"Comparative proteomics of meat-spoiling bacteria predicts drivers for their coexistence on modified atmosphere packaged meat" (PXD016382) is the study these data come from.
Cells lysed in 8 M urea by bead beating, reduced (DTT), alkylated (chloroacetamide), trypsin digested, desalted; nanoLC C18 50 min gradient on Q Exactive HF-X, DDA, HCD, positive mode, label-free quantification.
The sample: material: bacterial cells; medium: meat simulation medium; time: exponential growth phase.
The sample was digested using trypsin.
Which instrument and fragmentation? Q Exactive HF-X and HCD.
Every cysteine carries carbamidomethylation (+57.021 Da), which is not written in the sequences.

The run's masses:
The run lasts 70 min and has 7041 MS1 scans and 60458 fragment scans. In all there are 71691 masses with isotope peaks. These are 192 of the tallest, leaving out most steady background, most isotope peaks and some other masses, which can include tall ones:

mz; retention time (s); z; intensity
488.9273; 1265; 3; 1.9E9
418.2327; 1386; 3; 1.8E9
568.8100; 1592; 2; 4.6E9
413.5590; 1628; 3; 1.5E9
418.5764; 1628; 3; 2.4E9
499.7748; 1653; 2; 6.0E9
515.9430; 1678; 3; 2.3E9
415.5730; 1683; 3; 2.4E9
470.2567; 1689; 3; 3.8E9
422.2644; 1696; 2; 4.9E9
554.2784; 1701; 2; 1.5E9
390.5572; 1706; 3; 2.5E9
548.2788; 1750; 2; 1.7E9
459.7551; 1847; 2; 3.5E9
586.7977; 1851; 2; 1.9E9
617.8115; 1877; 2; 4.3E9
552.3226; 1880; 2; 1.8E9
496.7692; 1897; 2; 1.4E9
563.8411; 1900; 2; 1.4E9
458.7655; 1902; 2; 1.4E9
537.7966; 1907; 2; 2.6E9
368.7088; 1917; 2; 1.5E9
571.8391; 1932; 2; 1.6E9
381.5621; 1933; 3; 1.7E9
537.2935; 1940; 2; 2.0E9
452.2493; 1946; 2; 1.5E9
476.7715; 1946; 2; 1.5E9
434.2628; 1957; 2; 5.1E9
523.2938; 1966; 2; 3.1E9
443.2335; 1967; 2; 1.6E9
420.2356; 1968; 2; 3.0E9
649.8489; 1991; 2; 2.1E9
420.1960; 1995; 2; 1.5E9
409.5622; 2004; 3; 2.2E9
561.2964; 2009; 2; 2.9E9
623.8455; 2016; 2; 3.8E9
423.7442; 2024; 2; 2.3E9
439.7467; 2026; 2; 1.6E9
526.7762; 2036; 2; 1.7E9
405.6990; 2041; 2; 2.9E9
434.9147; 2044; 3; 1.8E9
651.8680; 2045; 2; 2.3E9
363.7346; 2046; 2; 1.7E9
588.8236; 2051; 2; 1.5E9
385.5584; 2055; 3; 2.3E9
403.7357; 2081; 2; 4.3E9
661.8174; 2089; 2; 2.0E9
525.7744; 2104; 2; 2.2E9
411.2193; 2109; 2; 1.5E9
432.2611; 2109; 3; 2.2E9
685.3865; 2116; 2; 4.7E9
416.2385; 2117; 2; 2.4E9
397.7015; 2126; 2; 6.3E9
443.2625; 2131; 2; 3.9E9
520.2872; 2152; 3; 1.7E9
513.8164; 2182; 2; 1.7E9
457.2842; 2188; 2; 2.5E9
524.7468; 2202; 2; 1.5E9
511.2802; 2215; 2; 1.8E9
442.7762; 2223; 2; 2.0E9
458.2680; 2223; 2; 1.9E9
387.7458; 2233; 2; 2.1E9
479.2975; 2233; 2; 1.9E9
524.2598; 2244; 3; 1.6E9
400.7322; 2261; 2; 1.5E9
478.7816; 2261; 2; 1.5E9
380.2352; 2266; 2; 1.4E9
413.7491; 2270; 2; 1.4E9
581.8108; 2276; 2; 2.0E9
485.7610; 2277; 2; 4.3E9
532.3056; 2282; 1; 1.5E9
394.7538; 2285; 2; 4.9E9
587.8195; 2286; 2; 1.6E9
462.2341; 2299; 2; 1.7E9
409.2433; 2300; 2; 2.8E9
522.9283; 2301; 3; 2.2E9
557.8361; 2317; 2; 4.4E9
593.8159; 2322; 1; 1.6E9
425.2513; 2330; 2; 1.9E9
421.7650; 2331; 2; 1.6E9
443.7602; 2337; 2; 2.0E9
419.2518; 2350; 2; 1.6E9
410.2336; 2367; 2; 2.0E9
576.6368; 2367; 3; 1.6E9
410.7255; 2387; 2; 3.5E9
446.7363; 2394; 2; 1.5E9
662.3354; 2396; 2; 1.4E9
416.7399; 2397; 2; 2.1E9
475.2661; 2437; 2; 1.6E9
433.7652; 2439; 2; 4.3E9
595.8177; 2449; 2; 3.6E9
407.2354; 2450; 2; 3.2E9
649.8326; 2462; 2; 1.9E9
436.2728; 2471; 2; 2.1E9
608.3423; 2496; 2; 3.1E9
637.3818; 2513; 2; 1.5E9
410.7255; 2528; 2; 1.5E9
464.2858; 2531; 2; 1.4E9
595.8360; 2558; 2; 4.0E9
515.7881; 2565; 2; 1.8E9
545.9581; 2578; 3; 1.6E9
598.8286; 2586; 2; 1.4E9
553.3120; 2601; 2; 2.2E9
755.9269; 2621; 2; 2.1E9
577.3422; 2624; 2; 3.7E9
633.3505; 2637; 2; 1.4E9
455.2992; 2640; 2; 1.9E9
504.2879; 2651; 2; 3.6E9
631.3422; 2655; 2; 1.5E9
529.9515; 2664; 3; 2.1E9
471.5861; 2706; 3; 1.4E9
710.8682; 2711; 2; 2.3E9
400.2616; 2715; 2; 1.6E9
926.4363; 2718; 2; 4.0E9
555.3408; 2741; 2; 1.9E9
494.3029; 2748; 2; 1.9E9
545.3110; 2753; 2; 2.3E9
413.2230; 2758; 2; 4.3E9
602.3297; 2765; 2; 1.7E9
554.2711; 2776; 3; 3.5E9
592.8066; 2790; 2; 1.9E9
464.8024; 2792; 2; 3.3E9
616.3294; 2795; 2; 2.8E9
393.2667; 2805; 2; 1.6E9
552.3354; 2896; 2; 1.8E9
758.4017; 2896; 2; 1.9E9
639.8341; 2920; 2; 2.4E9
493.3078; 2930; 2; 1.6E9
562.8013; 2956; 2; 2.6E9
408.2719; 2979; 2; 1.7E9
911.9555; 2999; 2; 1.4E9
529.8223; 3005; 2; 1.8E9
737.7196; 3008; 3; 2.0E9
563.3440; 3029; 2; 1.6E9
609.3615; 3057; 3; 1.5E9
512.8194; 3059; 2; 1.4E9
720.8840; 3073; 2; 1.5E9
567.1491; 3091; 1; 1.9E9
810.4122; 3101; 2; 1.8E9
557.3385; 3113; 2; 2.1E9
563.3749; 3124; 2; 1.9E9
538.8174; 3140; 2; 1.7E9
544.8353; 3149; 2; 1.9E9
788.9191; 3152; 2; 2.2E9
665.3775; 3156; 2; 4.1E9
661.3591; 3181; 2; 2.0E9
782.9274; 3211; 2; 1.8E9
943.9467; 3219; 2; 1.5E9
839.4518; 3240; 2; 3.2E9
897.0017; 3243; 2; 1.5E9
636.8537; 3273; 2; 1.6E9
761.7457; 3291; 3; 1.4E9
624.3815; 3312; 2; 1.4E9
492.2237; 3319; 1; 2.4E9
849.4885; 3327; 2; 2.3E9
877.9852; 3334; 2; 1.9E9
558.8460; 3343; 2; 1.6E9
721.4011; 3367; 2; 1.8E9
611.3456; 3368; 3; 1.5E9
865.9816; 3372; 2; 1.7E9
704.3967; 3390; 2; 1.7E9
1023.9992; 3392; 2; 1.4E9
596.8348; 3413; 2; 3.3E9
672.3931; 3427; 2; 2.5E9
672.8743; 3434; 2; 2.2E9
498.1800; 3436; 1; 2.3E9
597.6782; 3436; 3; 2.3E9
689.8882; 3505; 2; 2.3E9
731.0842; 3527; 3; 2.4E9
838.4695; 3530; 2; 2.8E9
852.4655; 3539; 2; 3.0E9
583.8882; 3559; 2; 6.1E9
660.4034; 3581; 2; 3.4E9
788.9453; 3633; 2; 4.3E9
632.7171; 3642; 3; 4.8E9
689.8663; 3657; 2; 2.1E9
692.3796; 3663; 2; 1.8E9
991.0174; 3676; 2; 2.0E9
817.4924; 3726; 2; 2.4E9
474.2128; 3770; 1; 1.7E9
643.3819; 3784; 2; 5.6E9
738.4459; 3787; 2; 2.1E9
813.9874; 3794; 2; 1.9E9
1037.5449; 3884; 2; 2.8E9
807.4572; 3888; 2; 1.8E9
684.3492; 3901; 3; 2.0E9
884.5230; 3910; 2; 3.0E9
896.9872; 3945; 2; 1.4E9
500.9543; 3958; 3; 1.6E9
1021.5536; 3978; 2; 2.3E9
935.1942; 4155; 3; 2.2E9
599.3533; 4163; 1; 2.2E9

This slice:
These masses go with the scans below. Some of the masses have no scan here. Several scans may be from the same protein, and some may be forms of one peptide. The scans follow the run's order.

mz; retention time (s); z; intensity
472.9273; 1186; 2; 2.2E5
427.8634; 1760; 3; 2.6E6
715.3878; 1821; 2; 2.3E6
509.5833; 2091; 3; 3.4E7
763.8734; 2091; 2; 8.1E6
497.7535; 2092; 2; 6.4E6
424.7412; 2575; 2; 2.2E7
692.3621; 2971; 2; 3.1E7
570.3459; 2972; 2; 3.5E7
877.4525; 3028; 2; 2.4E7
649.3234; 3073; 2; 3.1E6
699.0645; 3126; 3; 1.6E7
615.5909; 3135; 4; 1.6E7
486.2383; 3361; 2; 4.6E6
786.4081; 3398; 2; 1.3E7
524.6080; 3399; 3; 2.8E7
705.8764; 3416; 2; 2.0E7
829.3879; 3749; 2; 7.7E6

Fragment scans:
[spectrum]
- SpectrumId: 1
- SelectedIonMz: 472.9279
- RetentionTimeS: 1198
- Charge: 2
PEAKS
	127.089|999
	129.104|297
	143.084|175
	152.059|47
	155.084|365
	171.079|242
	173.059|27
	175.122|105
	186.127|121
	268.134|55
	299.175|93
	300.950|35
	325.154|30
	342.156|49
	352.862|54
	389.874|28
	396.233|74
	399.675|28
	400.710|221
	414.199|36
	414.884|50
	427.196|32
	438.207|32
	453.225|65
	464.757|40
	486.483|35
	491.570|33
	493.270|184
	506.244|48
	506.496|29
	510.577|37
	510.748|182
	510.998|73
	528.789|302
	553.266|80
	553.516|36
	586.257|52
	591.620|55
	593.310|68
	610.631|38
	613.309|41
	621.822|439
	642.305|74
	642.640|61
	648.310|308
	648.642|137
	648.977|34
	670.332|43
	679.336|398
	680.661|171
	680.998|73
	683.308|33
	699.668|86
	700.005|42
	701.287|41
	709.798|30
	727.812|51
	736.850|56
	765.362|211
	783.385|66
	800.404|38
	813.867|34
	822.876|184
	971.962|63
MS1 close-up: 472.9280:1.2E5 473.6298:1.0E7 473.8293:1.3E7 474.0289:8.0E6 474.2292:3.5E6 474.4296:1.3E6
Marked peaks: no ion series assigned
Assignment: unassigned

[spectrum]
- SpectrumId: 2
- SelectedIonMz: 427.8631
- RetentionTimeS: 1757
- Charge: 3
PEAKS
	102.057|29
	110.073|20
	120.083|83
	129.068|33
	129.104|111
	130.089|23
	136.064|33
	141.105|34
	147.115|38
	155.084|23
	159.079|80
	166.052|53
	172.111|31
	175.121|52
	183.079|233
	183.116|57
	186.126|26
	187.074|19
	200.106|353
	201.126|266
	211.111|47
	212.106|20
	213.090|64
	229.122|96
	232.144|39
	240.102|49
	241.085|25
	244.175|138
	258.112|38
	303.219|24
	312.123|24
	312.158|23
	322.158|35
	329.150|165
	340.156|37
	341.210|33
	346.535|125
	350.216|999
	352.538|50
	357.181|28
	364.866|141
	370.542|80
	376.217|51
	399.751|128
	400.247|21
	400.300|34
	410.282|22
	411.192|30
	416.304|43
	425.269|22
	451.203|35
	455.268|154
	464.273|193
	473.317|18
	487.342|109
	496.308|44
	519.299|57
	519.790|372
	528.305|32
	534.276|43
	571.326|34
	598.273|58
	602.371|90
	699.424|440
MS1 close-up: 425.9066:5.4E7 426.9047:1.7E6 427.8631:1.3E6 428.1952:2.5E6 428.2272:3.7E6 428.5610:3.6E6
Marked peaks:
mz,ion
175.12,y1+ +R
232.14,y2+ +G
187.07,b2+ +DA
159.08,a2+
Assignment: DANDKLM(ox)MDGR - 0.50; alternatively DANDKLMM(ox)DGR - 0.40
Same sequence; the site is what is uncertain.
Source protein: Multifunctional fusion protein (secF, A0A1D2LTY8)

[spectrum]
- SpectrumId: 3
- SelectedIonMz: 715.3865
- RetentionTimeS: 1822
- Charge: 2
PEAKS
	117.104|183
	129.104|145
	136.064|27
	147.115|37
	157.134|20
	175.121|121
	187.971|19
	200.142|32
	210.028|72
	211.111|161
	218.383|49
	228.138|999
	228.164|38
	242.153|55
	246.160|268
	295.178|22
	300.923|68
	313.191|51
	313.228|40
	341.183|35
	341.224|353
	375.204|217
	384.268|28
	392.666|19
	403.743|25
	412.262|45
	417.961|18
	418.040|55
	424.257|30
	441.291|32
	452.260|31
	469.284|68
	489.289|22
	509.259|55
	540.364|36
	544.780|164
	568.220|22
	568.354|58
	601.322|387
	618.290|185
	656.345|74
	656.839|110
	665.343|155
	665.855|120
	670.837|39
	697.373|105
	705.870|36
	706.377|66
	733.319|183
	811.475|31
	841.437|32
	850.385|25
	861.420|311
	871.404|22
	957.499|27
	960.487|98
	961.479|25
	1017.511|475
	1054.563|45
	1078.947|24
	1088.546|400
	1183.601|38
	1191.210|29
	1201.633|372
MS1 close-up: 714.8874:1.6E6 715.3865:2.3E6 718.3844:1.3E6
Marked peaks:
mz,ion
175.12,y1+ +R
246.16,y2+ +A
375.20,y3+ +E
618.29,y5+ +QD
733.32,y6+ +D
861.42,y7+ +K
960.49,y8+ +V
1017.51,y9+ +G
509.26,y9++
1088.55,y10+ +A
544.78,y10++
1201.63,y11+ +L
601.32,y11++
665.34,y12++ +Q
228.14,b2+ +VQ
341.22,b3+ +L
412.26,b4+ +A
469.28,b5+ +G
568.35,b6+ +V
811.48,b8+ +KD
1054.56,b10+ +QD
1183.60,b11+ +E
656.35,y12-H2O++
656.84,y12-NH3++
211.11,b2-NH3+
452.26,b5-NH3+
200.14,a2+
313.23,a3+
384.27,a4+
441.29,a5+
706.38,precursor-NH3++
242.15,int QL
313.19,int QLA
Assignment: VQLAGVKDQDEAR picked at isotope +1 - 0.99
Source protein: Multifunctional fusion protein (secF, A0A1D2LTY8)

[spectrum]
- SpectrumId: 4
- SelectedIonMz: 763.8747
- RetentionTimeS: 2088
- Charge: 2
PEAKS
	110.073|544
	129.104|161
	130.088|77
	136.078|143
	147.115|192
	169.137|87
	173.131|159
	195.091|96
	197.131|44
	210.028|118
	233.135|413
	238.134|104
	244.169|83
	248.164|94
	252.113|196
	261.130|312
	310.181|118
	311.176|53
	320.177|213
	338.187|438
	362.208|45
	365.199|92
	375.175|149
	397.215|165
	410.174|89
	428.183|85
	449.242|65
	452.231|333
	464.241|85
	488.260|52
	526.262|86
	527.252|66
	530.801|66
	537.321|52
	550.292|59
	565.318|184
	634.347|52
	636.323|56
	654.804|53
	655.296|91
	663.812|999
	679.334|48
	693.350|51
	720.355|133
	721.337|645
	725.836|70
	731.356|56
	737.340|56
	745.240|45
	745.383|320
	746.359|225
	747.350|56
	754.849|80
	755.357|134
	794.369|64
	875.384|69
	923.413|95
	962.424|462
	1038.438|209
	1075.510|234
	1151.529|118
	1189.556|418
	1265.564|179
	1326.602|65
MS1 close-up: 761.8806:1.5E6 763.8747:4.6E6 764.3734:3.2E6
Marked peaks:
mz,ion
147.12,y1+ +K
310.18,y2+ +Y
397.22,y3+ +S
526.26,y4+ +E
875.38,y7+ +EGY
962.42,y8+ +S
1075.51,y9+ +I
1189.56,y10+ +N
663.81,y11++ +H
720.36,y12++ +I
338.19,b3+ +SIH
452.23,b4+ +N
565.32,b5+ +I
129.10,y1-H2O+
130.09,y1-NH3+
654.80,y11-H2O++
655.30,y11-NH3++
320.18,b3-H2O+
173.13,a2+
537.32,a5+
755.36,precursor-NH3++
252.11,int HN
365.20,int IHN
110.07,imm. H
136.08,imm. Y
Assignment: SIHNISEGYESYK - 0.99
Source protein: Multifunctional fusion protein (secF, A0A1D2LTY8)

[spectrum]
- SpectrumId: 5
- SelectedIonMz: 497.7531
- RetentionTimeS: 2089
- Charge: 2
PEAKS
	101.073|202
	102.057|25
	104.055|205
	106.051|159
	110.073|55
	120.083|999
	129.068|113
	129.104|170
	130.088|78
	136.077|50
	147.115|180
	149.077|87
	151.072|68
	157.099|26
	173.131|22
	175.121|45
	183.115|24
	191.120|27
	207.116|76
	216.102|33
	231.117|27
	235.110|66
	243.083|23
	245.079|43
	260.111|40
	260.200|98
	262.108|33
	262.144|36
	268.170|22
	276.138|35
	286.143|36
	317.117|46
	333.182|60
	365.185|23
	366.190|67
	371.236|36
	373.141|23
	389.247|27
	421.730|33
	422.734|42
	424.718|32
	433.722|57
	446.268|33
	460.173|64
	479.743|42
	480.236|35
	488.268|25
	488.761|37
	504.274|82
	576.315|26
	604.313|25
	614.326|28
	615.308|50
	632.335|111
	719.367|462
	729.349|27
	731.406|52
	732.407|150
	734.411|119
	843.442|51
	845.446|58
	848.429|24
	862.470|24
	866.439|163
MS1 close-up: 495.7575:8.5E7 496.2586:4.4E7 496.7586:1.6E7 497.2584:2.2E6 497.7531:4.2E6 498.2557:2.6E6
Marked peaks:
mz,ion
147.12,y1+ +K
260.20,y2+ +I
389.25,y3+ +E
504.27,y4+ +D
632.34,y5+ +Q
719.37,y6+ +S
866.44,y7+ +F
433.72,y7++
129.07,b2+ +GA
276.14,b3+ +F
129.10,y1-H2O+
130.09,y1-NH3+
371.24,y3-H2O+
614.33,y5-H2O+
615.31,y5-NH3+
848.43,y7-H2O+
424.72,y7-H2O++
101.07,a2+
207.12,int FS-CO
216.10,int SQ
235.11,int FS
245.08,int DE
373.14,int QDE
460.17,int SQDE
102.06,imm. E
120.08,imm. F
Assignment: GAFSQDEIK - 0.99
Source protein: Multifunctional fusion protein (secF, A0A1D2LTY8)

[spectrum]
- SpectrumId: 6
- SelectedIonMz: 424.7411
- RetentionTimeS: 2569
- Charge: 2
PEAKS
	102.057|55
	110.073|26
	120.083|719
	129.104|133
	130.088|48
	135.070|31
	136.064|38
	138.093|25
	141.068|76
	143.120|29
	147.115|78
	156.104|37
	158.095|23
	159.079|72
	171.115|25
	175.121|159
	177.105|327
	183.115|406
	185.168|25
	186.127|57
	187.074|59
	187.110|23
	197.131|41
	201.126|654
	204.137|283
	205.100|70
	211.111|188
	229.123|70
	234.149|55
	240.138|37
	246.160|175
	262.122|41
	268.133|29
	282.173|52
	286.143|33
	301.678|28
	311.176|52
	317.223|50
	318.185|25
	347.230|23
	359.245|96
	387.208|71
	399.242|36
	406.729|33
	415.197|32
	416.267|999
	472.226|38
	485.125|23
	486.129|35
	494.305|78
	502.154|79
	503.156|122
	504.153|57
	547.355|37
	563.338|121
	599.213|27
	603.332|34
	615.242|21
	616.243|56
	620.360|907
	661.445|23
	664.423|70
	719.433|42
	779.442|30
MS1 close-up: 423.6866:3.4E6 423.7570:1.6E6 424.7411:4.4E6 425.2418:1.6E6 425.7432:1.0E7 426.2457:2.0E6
Marked peaks:
mz,ion
175.12,y1+ +R
246.16,y2+ +A
359.25,y3+ +L
416.27,y4+ +G
563.34,y5+ +F
282.17,y5++
620.36,y6+ +G
719.43,y7+ +V
229.12,b2+ +EV
286.14,b3+ +G
158.10,y1-NH3+
399.24,y4-NH3+
603.33,y6-NH3+
211.11,b2-H2O+
268.13,b3-H2O+
472.23,b5-H2O+
102.06,a1+
201.13,a2+
143.12,int GL-CO
171.12,int GL
177.11,int GF-CO
205.10,int GF
262.12,int GFG
318.19,int FGL
120.08,imm. F
Assignment: EVGFGLAR - 0.99
Source protein: Isopentenyl-diphosphate delta-isomerase (fni, A0A291KEN9)

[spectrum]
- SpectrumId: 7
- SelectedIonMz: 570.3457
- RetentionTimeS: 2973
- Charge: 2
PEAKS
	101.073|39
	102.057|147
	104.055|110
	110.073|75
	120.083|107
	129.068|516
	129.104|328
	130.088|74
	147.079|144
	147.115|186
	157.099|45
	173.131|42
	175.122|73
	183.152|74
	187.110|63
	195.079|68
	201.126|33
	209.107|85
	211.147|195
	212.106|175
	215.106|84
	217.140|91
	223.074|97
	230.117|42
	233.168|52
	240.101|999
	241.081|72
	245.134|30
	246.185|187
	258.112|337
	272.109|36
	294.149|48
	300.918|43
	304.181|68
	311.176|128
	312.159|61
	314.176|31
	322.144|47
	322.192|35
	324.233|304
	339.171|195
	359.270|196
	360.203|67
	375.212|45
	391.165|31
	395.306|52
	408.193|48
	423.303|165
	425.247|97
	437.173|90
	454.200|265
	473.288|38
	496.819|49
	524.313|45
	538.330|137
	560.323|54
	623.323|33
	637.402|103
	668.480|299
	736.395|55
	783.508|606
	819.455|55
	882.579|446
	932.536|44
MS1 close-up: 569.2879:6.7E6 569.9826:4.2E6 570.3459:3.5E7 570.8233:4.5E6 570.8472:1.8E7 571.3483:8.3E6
Marked peaks:
mz,ion
147.12,y1+ +K
246.19,y2+ +V
359.27,y3+ +I
668.48,y6+ +VPI
783.51,y7+ +D
882.58,y8+ +V
258.11,b2+ +EQ
129.10,y1-H2O+
130.09,y1-NH3+
496.82,y9-H2O++
240.10,b2-H2O+
339.17,b3-H2O+
454.20,b4-H2O+
102.06,a1+
230.12,a2+
183.15,int PI-CO
187.11,int VD-CO
211.15,int PI
215.11,int VD
312.16,int DVP
314.18,int VDV
324.23,int PII
423.30,int VPII
425.25,int DVPI
101.07,imm. Q
Assignment: EQVDVPIIVK - 0.99
Source protein: Isopentenyl-diphosphate delta-isomerase (fni, A0A291KEN9)
Likely interfering peptide: HALPFLSPMK/2 at m/z 570.82, with b2+ 209.11, b3+ 322.19, y3+ 375.21, y7+ 819.46, y8+ 932.54

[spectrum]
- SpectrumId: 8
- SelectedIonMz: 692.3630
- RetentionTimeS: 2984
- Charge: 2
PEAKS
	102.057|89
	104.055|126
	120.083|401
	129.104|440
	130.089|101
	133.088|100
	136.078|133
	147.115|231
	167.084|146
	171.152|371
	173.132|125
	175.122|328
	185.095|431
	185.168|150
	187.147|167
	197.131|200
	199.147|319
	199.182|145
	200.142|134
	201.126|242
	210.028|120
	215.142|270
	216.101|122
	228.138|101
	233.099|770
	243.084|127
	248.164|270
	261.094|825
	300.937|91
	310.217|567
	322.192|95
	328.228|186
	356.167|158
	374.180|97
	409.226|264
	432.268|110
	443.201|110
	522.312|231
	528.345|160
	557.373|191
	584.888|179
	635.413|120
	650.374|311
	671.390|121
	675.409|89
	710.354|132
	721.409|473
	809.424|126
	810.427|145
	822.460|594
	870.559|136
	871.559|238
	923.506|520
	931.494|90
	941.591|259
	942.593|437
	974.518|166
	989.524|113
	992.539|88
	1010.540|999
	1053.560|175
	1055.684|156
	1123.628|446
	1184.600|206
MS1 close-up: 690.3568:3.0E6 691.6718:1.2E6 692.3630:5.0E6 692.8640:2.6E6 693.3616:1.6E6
Marked peaks:
mz,ion
175.12,y1+ +R
322.19,y2+ +F
409.23,y3+ +S
522.31,y4+ +L
650.37,y5+ +Q
721.41,y6+ +A
822.46,y7+ +T
923.51,y8+ +T
1010.54,y9+ +S
1123.63,y10+ +L
261.09,b2+ +EM
374.18,b3+ +L
992.54,y9-H2O+
243.08,b2-H2O+
356.17,b3-H2O+
443.20,b4-H2O+
102.06,a1+
233.10,a2+
173.13,int LS-CO
201.13,int LS
104.06,imm. M
120.08,imm. F
Assignment: EMLSTTAQLSFR - 0.99
Source protein: Multifunctional fusion protein (secF, A0A1D2LTY8)

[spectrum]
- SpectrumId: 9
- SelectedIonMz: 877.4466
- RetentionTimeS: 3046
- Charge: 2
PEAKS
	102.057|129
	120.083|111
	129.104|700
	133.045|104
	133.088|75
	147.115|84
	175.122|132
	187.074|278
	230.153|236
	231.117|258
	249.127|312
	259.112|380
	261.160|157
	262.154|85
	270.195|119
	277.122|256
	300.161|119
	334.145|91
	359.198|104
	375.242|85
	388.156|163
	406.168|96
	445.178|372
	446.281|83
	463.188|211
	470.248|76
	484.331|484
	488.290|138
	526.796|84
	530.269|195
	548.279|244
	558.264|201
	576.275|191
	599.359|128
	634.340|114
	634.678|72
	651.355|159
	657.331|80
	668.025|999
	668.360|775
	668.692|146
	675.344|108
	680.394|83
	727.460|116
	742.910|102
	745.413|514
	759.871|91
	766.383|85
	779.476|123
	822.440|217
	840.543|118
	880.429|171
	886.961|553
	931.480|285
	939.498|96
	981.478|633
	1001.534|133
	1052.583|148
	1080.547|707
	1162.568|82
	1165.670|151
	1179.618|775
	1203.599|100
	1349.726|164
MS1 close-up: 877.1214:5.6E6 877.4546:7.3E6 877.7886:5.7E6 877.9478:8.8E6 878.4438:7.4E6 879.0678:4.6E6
Marked peaks: no ion series assigned
Assignment: unknown

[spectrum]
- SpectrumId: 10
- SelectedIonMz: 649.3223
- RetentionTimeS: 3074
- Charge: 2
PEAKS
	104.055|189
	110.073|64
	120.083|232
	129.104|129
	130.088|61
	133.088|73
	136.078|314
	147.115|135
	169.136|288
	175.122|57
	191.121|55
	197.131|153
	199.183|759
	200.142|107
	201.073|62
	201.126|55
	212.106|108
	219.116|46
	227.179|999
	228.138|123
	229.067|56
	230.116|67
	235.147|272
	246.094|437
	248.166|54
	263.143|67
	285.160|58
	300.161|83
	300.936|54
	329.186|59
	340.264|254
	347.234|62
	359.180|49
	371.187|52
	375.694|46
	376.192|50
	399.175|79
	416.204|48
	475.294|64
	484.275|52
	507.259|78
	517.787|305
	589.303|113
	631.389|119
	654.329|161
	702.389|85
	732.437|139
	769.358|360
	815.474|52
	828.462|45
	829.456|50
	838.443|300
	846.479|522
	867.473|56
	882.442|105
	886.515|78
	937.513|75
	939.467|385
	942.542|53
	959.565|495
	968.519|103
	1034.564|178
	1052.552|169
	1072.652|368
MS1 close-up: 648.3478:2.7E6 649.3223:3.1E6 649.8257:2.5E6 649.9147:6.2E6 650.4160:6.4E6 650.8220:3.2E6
Marked peaks:
mz,ion
175.12,y1+ +R
507.26,y5+
654.33,y6+ +F
769.36,y7+ +D
882.44,y8+ +I
939.47,y9+ +G
1052.55,y10+ +L
246.09,b2+ +MN
359.18,b3+ +L
416.20,b4+ +G
229.07,b2-NH3+
399.18,b4-NH3+
285.16,int NLG
376.19,int IDF
104.06,imm. M
120.08,imm. F
Assignment: MNLGIDFSSGTR - 0.99
Source protein: Multifunctional fusion protein (secF, A0A1D2LTY8)
Likely interfering peptide: ILIINTGVQSIK/2 at m/z 649.91, with y1+ 147.12, b2+ 227.18, b3+ 340.26, y3+ 347.23, y4+ 475.29, y6+ 631.39, y7+ 732.44, y8+ 846.48, y9+ 959.57, y10+ 1072.65

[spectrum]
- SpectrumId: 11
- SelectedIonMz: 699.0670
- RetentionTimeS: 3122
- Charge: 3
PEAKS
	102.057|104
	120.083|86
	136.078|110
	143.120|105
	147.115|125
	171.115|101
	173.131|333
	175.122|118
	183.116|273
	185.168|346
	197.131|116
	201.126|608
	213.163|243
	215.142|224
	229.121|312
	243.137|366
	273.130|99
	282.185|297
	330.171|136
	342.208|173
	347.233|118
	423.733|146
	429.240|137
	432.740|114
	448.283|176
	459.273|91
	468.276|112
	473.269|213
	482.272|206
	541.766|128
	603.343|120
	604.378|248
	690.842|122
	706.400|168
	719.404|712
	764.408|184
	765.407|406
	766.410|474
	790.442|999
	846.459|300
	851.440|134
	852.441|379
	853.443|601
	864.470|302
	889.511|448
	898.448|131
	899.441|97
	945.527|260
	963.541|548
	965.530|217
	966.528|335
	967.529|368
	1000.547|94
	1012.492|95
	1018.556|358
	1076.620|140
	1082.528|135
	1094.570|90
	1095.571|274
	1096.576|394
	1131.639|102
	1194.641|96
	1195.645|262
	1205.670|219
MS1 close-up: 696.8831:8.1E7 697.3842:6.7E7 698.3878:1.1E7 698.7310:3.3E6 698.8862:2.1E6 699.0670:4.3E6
Marked peaks: no ion series assigned
Assignment: no peptide assigned

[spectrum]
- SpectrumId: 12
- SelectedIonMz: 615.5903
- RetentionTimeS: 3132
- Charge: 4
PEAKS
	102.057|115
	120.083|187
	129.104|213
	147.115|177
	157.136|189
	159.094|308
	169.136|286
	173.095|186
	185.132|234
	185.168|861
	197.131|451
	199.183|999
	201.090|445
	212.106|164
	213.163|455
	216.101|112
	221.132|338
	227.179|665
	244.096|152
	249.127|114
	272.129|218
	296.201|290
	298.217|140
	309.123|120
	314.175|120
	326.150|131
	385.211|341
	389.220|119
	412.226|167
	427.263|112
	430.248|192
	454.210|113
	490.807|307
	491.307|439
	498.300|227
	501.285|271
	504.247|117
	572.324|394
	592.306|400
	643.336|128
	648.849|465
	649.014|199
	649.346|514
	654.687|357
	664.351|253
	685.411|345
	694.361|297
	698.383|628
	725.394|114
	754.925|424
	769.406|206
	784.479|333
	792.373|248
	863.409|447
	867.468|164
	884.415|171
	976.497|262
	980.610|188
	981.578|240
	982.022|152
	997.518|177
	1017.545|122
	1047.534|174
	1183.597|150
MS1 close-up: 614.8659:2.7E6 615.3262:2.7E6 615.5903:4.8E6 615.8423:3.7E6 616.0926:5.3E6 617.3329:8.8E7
Marked peaks:
mz,ion
147.12,y1+ +K
389.22,y3+ +NQ
504.25,y4+ +D
769.41,y6+ +HK
385.21,y6++
997.52,y8+ +LD
1183.60,y9+ +W
592.31,y9++
648.85,y10++ +I
698.38,y11++ +V
754.93,y12++ +L
654.69,y16+++
227.18,b2+ +IL
298.22,b3+ +A
427.26,b4+ +E
498.30,b5+ +A
129.10,y1-H2O+
867.47,y14-NH3++
199.18,a2+
272.13,int AEA
314.18,int LAE
326.15,int PNN
454.21,int PNNQ
102.06,imm. E
159.09,imm. W
649.35,y10++ isotope
Assignment: ILAEAPNNQLVIWLDHKDNQK - 0.99
Source protein: Multifunctional fusion protein (secF, A0A1D2LTY8)
Likely interfering peptide: TFPVVLAAPTGR/2 at m/z 614.87, with b2+ 249.13, y4+ 430.25, y5+ 501.29, y6+ 572.32, y7+ 685.41, y8+ 784.48, y10+ 980.61

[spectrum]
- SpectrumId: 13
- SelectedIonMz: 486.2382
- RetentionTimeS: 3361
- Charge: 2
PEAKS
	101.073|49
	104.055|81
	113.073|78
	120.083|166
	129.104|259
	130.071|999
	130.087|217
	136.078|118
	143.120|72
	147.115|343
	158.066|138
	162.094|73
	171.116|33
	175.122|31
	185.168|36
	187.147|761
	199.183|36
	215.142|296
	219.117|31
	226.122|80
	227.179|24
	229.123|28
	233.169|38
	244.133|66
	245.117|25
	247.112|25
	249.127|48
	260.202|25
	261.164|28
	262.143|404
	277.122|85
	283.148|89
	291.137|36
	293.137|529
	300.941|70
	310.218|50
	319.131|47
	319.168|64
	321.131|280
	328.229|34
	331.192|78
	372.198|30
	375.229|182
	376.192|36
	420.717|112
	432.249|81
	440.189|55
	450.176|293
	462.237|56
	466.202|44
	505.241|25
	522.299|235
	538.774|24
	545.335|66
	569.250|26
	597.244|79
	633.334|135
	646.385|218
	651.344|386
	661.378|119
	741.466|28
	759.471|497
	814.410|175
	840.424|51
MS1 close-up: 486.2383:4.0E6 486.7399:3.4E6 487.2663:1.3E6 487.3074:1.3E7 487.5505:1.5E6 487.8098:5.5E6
Marked peaks:
mz,ion
147.12,y1+ +K
262.14,y2+ +D
375.23,y3+ +I
522.30,y4+ +F
651.34,y5+ +E
321.13,b2+ +(ac)-MF
450.18,b3+ +E
597.24,b4+ +F
129.10,y1-H2O+
130.09,y1-NH3+
244.13,y2-H2O+
245.12,y2-NH3+
633.33,y5-H2O+
293.14,a2+
569.25,a4+
376.19,int FID
104.06,imm. M
120.08,imm. F
Assignment: (ac)-MFEFIDK - 0.65; alternatively (ac)-MEFFIDK - 0.10
The order of two neighbouring residues is in doubt.

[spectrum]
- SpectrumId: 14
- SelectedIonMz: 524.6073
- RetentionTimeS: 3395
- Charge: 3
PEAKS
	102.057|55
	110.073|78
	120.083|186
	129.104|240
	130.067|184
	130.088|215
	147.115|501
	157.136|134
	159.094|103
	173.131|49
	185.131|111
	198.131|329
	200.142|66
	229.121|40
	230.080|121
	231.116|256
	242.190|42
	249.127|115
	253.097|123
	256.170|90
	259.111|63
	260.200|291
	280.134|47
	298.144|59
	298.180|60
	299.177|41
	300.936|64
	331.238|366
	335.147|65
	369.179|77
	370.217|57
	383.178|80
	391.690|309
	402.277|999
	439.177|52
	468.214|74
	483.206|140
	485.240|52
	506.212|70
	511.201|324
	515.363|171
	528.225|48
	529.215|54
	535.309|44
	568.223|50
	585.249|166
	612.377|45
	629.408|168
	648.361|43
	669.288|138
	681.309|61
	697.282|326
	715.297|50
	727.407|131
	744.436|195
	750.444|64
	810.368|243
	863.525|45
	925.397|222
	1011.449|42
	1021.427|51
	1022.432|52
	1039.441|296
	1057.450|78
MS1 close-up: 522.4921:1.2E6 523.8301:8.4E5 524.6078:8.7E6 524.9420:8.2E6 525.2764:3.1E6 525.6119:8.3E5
Marked peaks:
mz,ion
147.12,y1+ +K
260.20,y2+ +I
331.24,y3+ +A
402.28,y4+ +A
515.36,y5+ +I
629.41,y6+ +N
744.44,y7+ +D
529.22,b4+
715.30,b5+ +W
1057.45,b8+ +LDN
129.10,y1-H2O+
130.09,y1-NH3+
242.19,y2-H2O+
612.38,y6-NH3+
727.41,y7-NH3+
259.11,b2-H2O+
511.20,b4-H2O+
697.28,b5-H2O+
810.37,b6-H2O+
925.40,b7-H2O+
1039.44,b8-H2O+
102.06,a1+
249.13,a2+
157.14,int IA-CO
185.13,int IA
229.12,int LD
230.08,int DN
253.10,int DH
256.17,int IAA
299.18,int NIA
370.22,int NIAA
439.18,int DHW
110.07,imm. H
120.08,imm. F
159.09,imm. W
Assignment: EFDHWLDNIAAIK - 0.99
Source protein: Isopentenyl-diphosphate delta-isomerase (fni, A0A291KEN9)

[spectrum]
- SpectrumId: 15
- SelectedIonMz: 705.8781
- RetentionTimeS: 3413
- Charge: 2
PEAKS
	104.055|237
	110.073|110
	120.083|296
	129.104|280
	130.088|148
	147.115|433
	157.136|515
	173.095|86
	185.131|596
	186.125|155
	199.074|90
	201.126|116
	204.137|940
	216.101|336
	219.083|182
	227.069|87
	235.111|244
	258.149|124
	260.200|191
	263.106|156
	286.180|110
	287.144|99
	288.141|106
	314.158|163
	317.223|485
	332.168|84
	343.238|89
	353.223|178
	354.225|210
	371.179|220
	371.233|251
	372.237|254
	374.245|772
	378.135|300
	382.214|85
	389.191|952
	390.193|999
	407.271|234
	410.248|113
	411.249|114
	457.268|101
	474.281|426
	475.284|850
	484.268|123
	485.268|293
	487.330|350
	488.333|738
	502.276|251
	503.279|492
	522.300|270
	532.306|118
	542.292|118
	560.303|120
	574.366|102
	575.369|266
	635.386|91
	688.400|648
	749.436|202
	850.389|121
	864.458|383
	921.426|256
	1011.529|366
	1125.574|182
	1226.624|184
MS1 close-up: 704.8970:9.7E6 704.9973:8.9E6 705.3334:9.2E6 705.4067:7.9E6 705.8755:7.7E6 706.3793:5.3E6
Marked peaks:
mz,ion
147.12,y1+ +K
260.20,y2+ +L
407.27,y3+ +F
522.30,y4+ +D
635.39,y5+ +I
749.44,y6+ +N
864.46,y7+ +D
1011.53,y8+ +F
1125.57,y9+ +N
1226.62,y10+ +T
185.13,b2+ +LA
286.18,b3+ +T
129.10,y1-H2O+
130.09,y1-NH3+
382.21,b4-H2O+
157.14,a2+
120.08,imm. F
Assignment: LATNFDNIDFLK - 0.99
Source protein: Multifunctional fusion protein (secF, A0A1D2LTY8)

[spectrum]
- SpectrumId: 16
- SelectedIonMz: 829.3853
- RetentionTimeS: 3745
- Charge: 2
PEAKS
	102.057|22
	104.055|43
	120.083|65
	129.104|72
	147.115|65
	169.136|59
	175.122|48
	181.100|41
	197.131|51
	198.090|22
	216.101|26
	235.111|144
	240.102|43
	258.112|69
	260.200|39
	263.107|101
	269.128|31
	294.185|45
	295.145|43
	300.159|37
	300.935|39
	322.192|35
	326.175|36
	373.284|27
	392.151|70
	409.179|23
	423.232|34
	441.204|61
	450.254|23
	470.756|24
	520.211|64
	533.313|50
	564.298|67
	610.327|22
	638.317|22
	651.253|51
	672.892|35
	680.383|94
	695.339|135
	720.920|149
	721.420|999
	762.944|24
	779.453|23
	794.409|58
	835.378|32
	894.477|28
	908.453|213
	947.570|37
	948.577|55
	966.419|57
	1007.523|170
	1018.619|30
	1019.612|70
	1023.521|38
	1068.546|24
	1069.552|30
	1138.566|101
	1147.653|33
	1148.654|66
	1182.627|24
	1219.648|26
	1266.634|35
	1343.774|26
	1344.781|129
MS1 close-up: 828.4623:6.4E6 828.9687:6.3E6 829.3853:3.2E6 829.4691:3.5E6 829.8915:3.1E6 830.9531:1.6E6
Marked peaks:
mz,ion
175.12,y1+ +R
322.19,y2+ +F
450.25,y3+ +Q
564.30,y4+ +N
695.34,y5+ +M
794.41,y6+ +V
908.45,y7+ +N
1007.52,y8+ +V
1138.57,y9+ +M
1266.63,y10+ +Q
263.11,b2+ +DF
392.15,b3+ +E
520.21,b4+ +Q
651.25,b5+ +M
235.11,a2+
102.06,imm. E
104.06,imm. M
120.08,imm. F
Assignment: DFEQMVNVMNQFR - 0.99
Source protein: Peptidase S54 rhomboid domain-containing protein (CNY62_01805, A0A1D2LBJ5)
Likely interfering peptide: GGTPPVEAGAFVAELIK/2 at m/z 828.47, with y1+ 147.12, b3+ 216.10, y2+ 260.20, y3+ 373.28, y9+ 947.57, y11+ 1147.65, y13+ 1343.77

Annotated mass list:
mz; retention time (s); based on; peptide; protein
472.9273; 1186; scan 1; no label; -
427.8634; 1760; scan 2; DANDKLM(ox)MDGR (site uncertain); secF
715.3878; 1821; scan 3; VQLAGVKDQDEAR picked at isotope +1; secF
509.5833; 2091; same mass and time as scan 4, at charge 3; SIHNISEGYESYK; secF
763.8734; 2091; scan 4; SIHNISEGYESYK; secF
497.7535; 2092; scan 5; GAFSQDEIK; secF
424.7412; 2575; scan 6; EVGFGLAR; fni
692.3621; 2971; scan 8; EMLSTTAQLSFR; secF
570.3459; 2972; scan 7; EQVDVPIIVK; fni
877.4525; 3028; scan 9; no label; -
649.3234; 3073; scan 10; MNLGIDFSSGTR; secF
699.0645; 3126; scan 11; no label; -
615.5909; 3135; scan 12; ILAEAPNNQLVIWLDHKDNQK; secF
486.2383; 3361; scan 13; (ac)-MFEFIDK (uncertain); -
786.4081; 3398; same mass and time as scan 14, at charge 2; EFDHWLDNIAAIK; fni
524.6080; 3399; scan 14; EFDHWLDNIAAIK; fni
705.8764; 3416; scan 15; LATNFDNIDFLK; secF
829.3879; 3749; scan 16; DFEQMVNVMNQFR; Peptidase S54 rhomboid domain-containing protein (A0A1D2LBJ5)

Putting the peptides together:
- Scans 2, 3, 4, 5, 8, 10, 12 and 15: 8 peptides of Multifunctional fusion protein (secF, A0A1D2LTY8). These scans cover residues 94-129, 165-185, 428-452, 477-488 and 532-540 of its 756 residues.
- Scans 6, 7 and 14: 3 peptides of Isopentenyl-diphosphate delta-isomerase (fni, A0A291KEN9). These scans cover residues 168-198 of its 359 residues.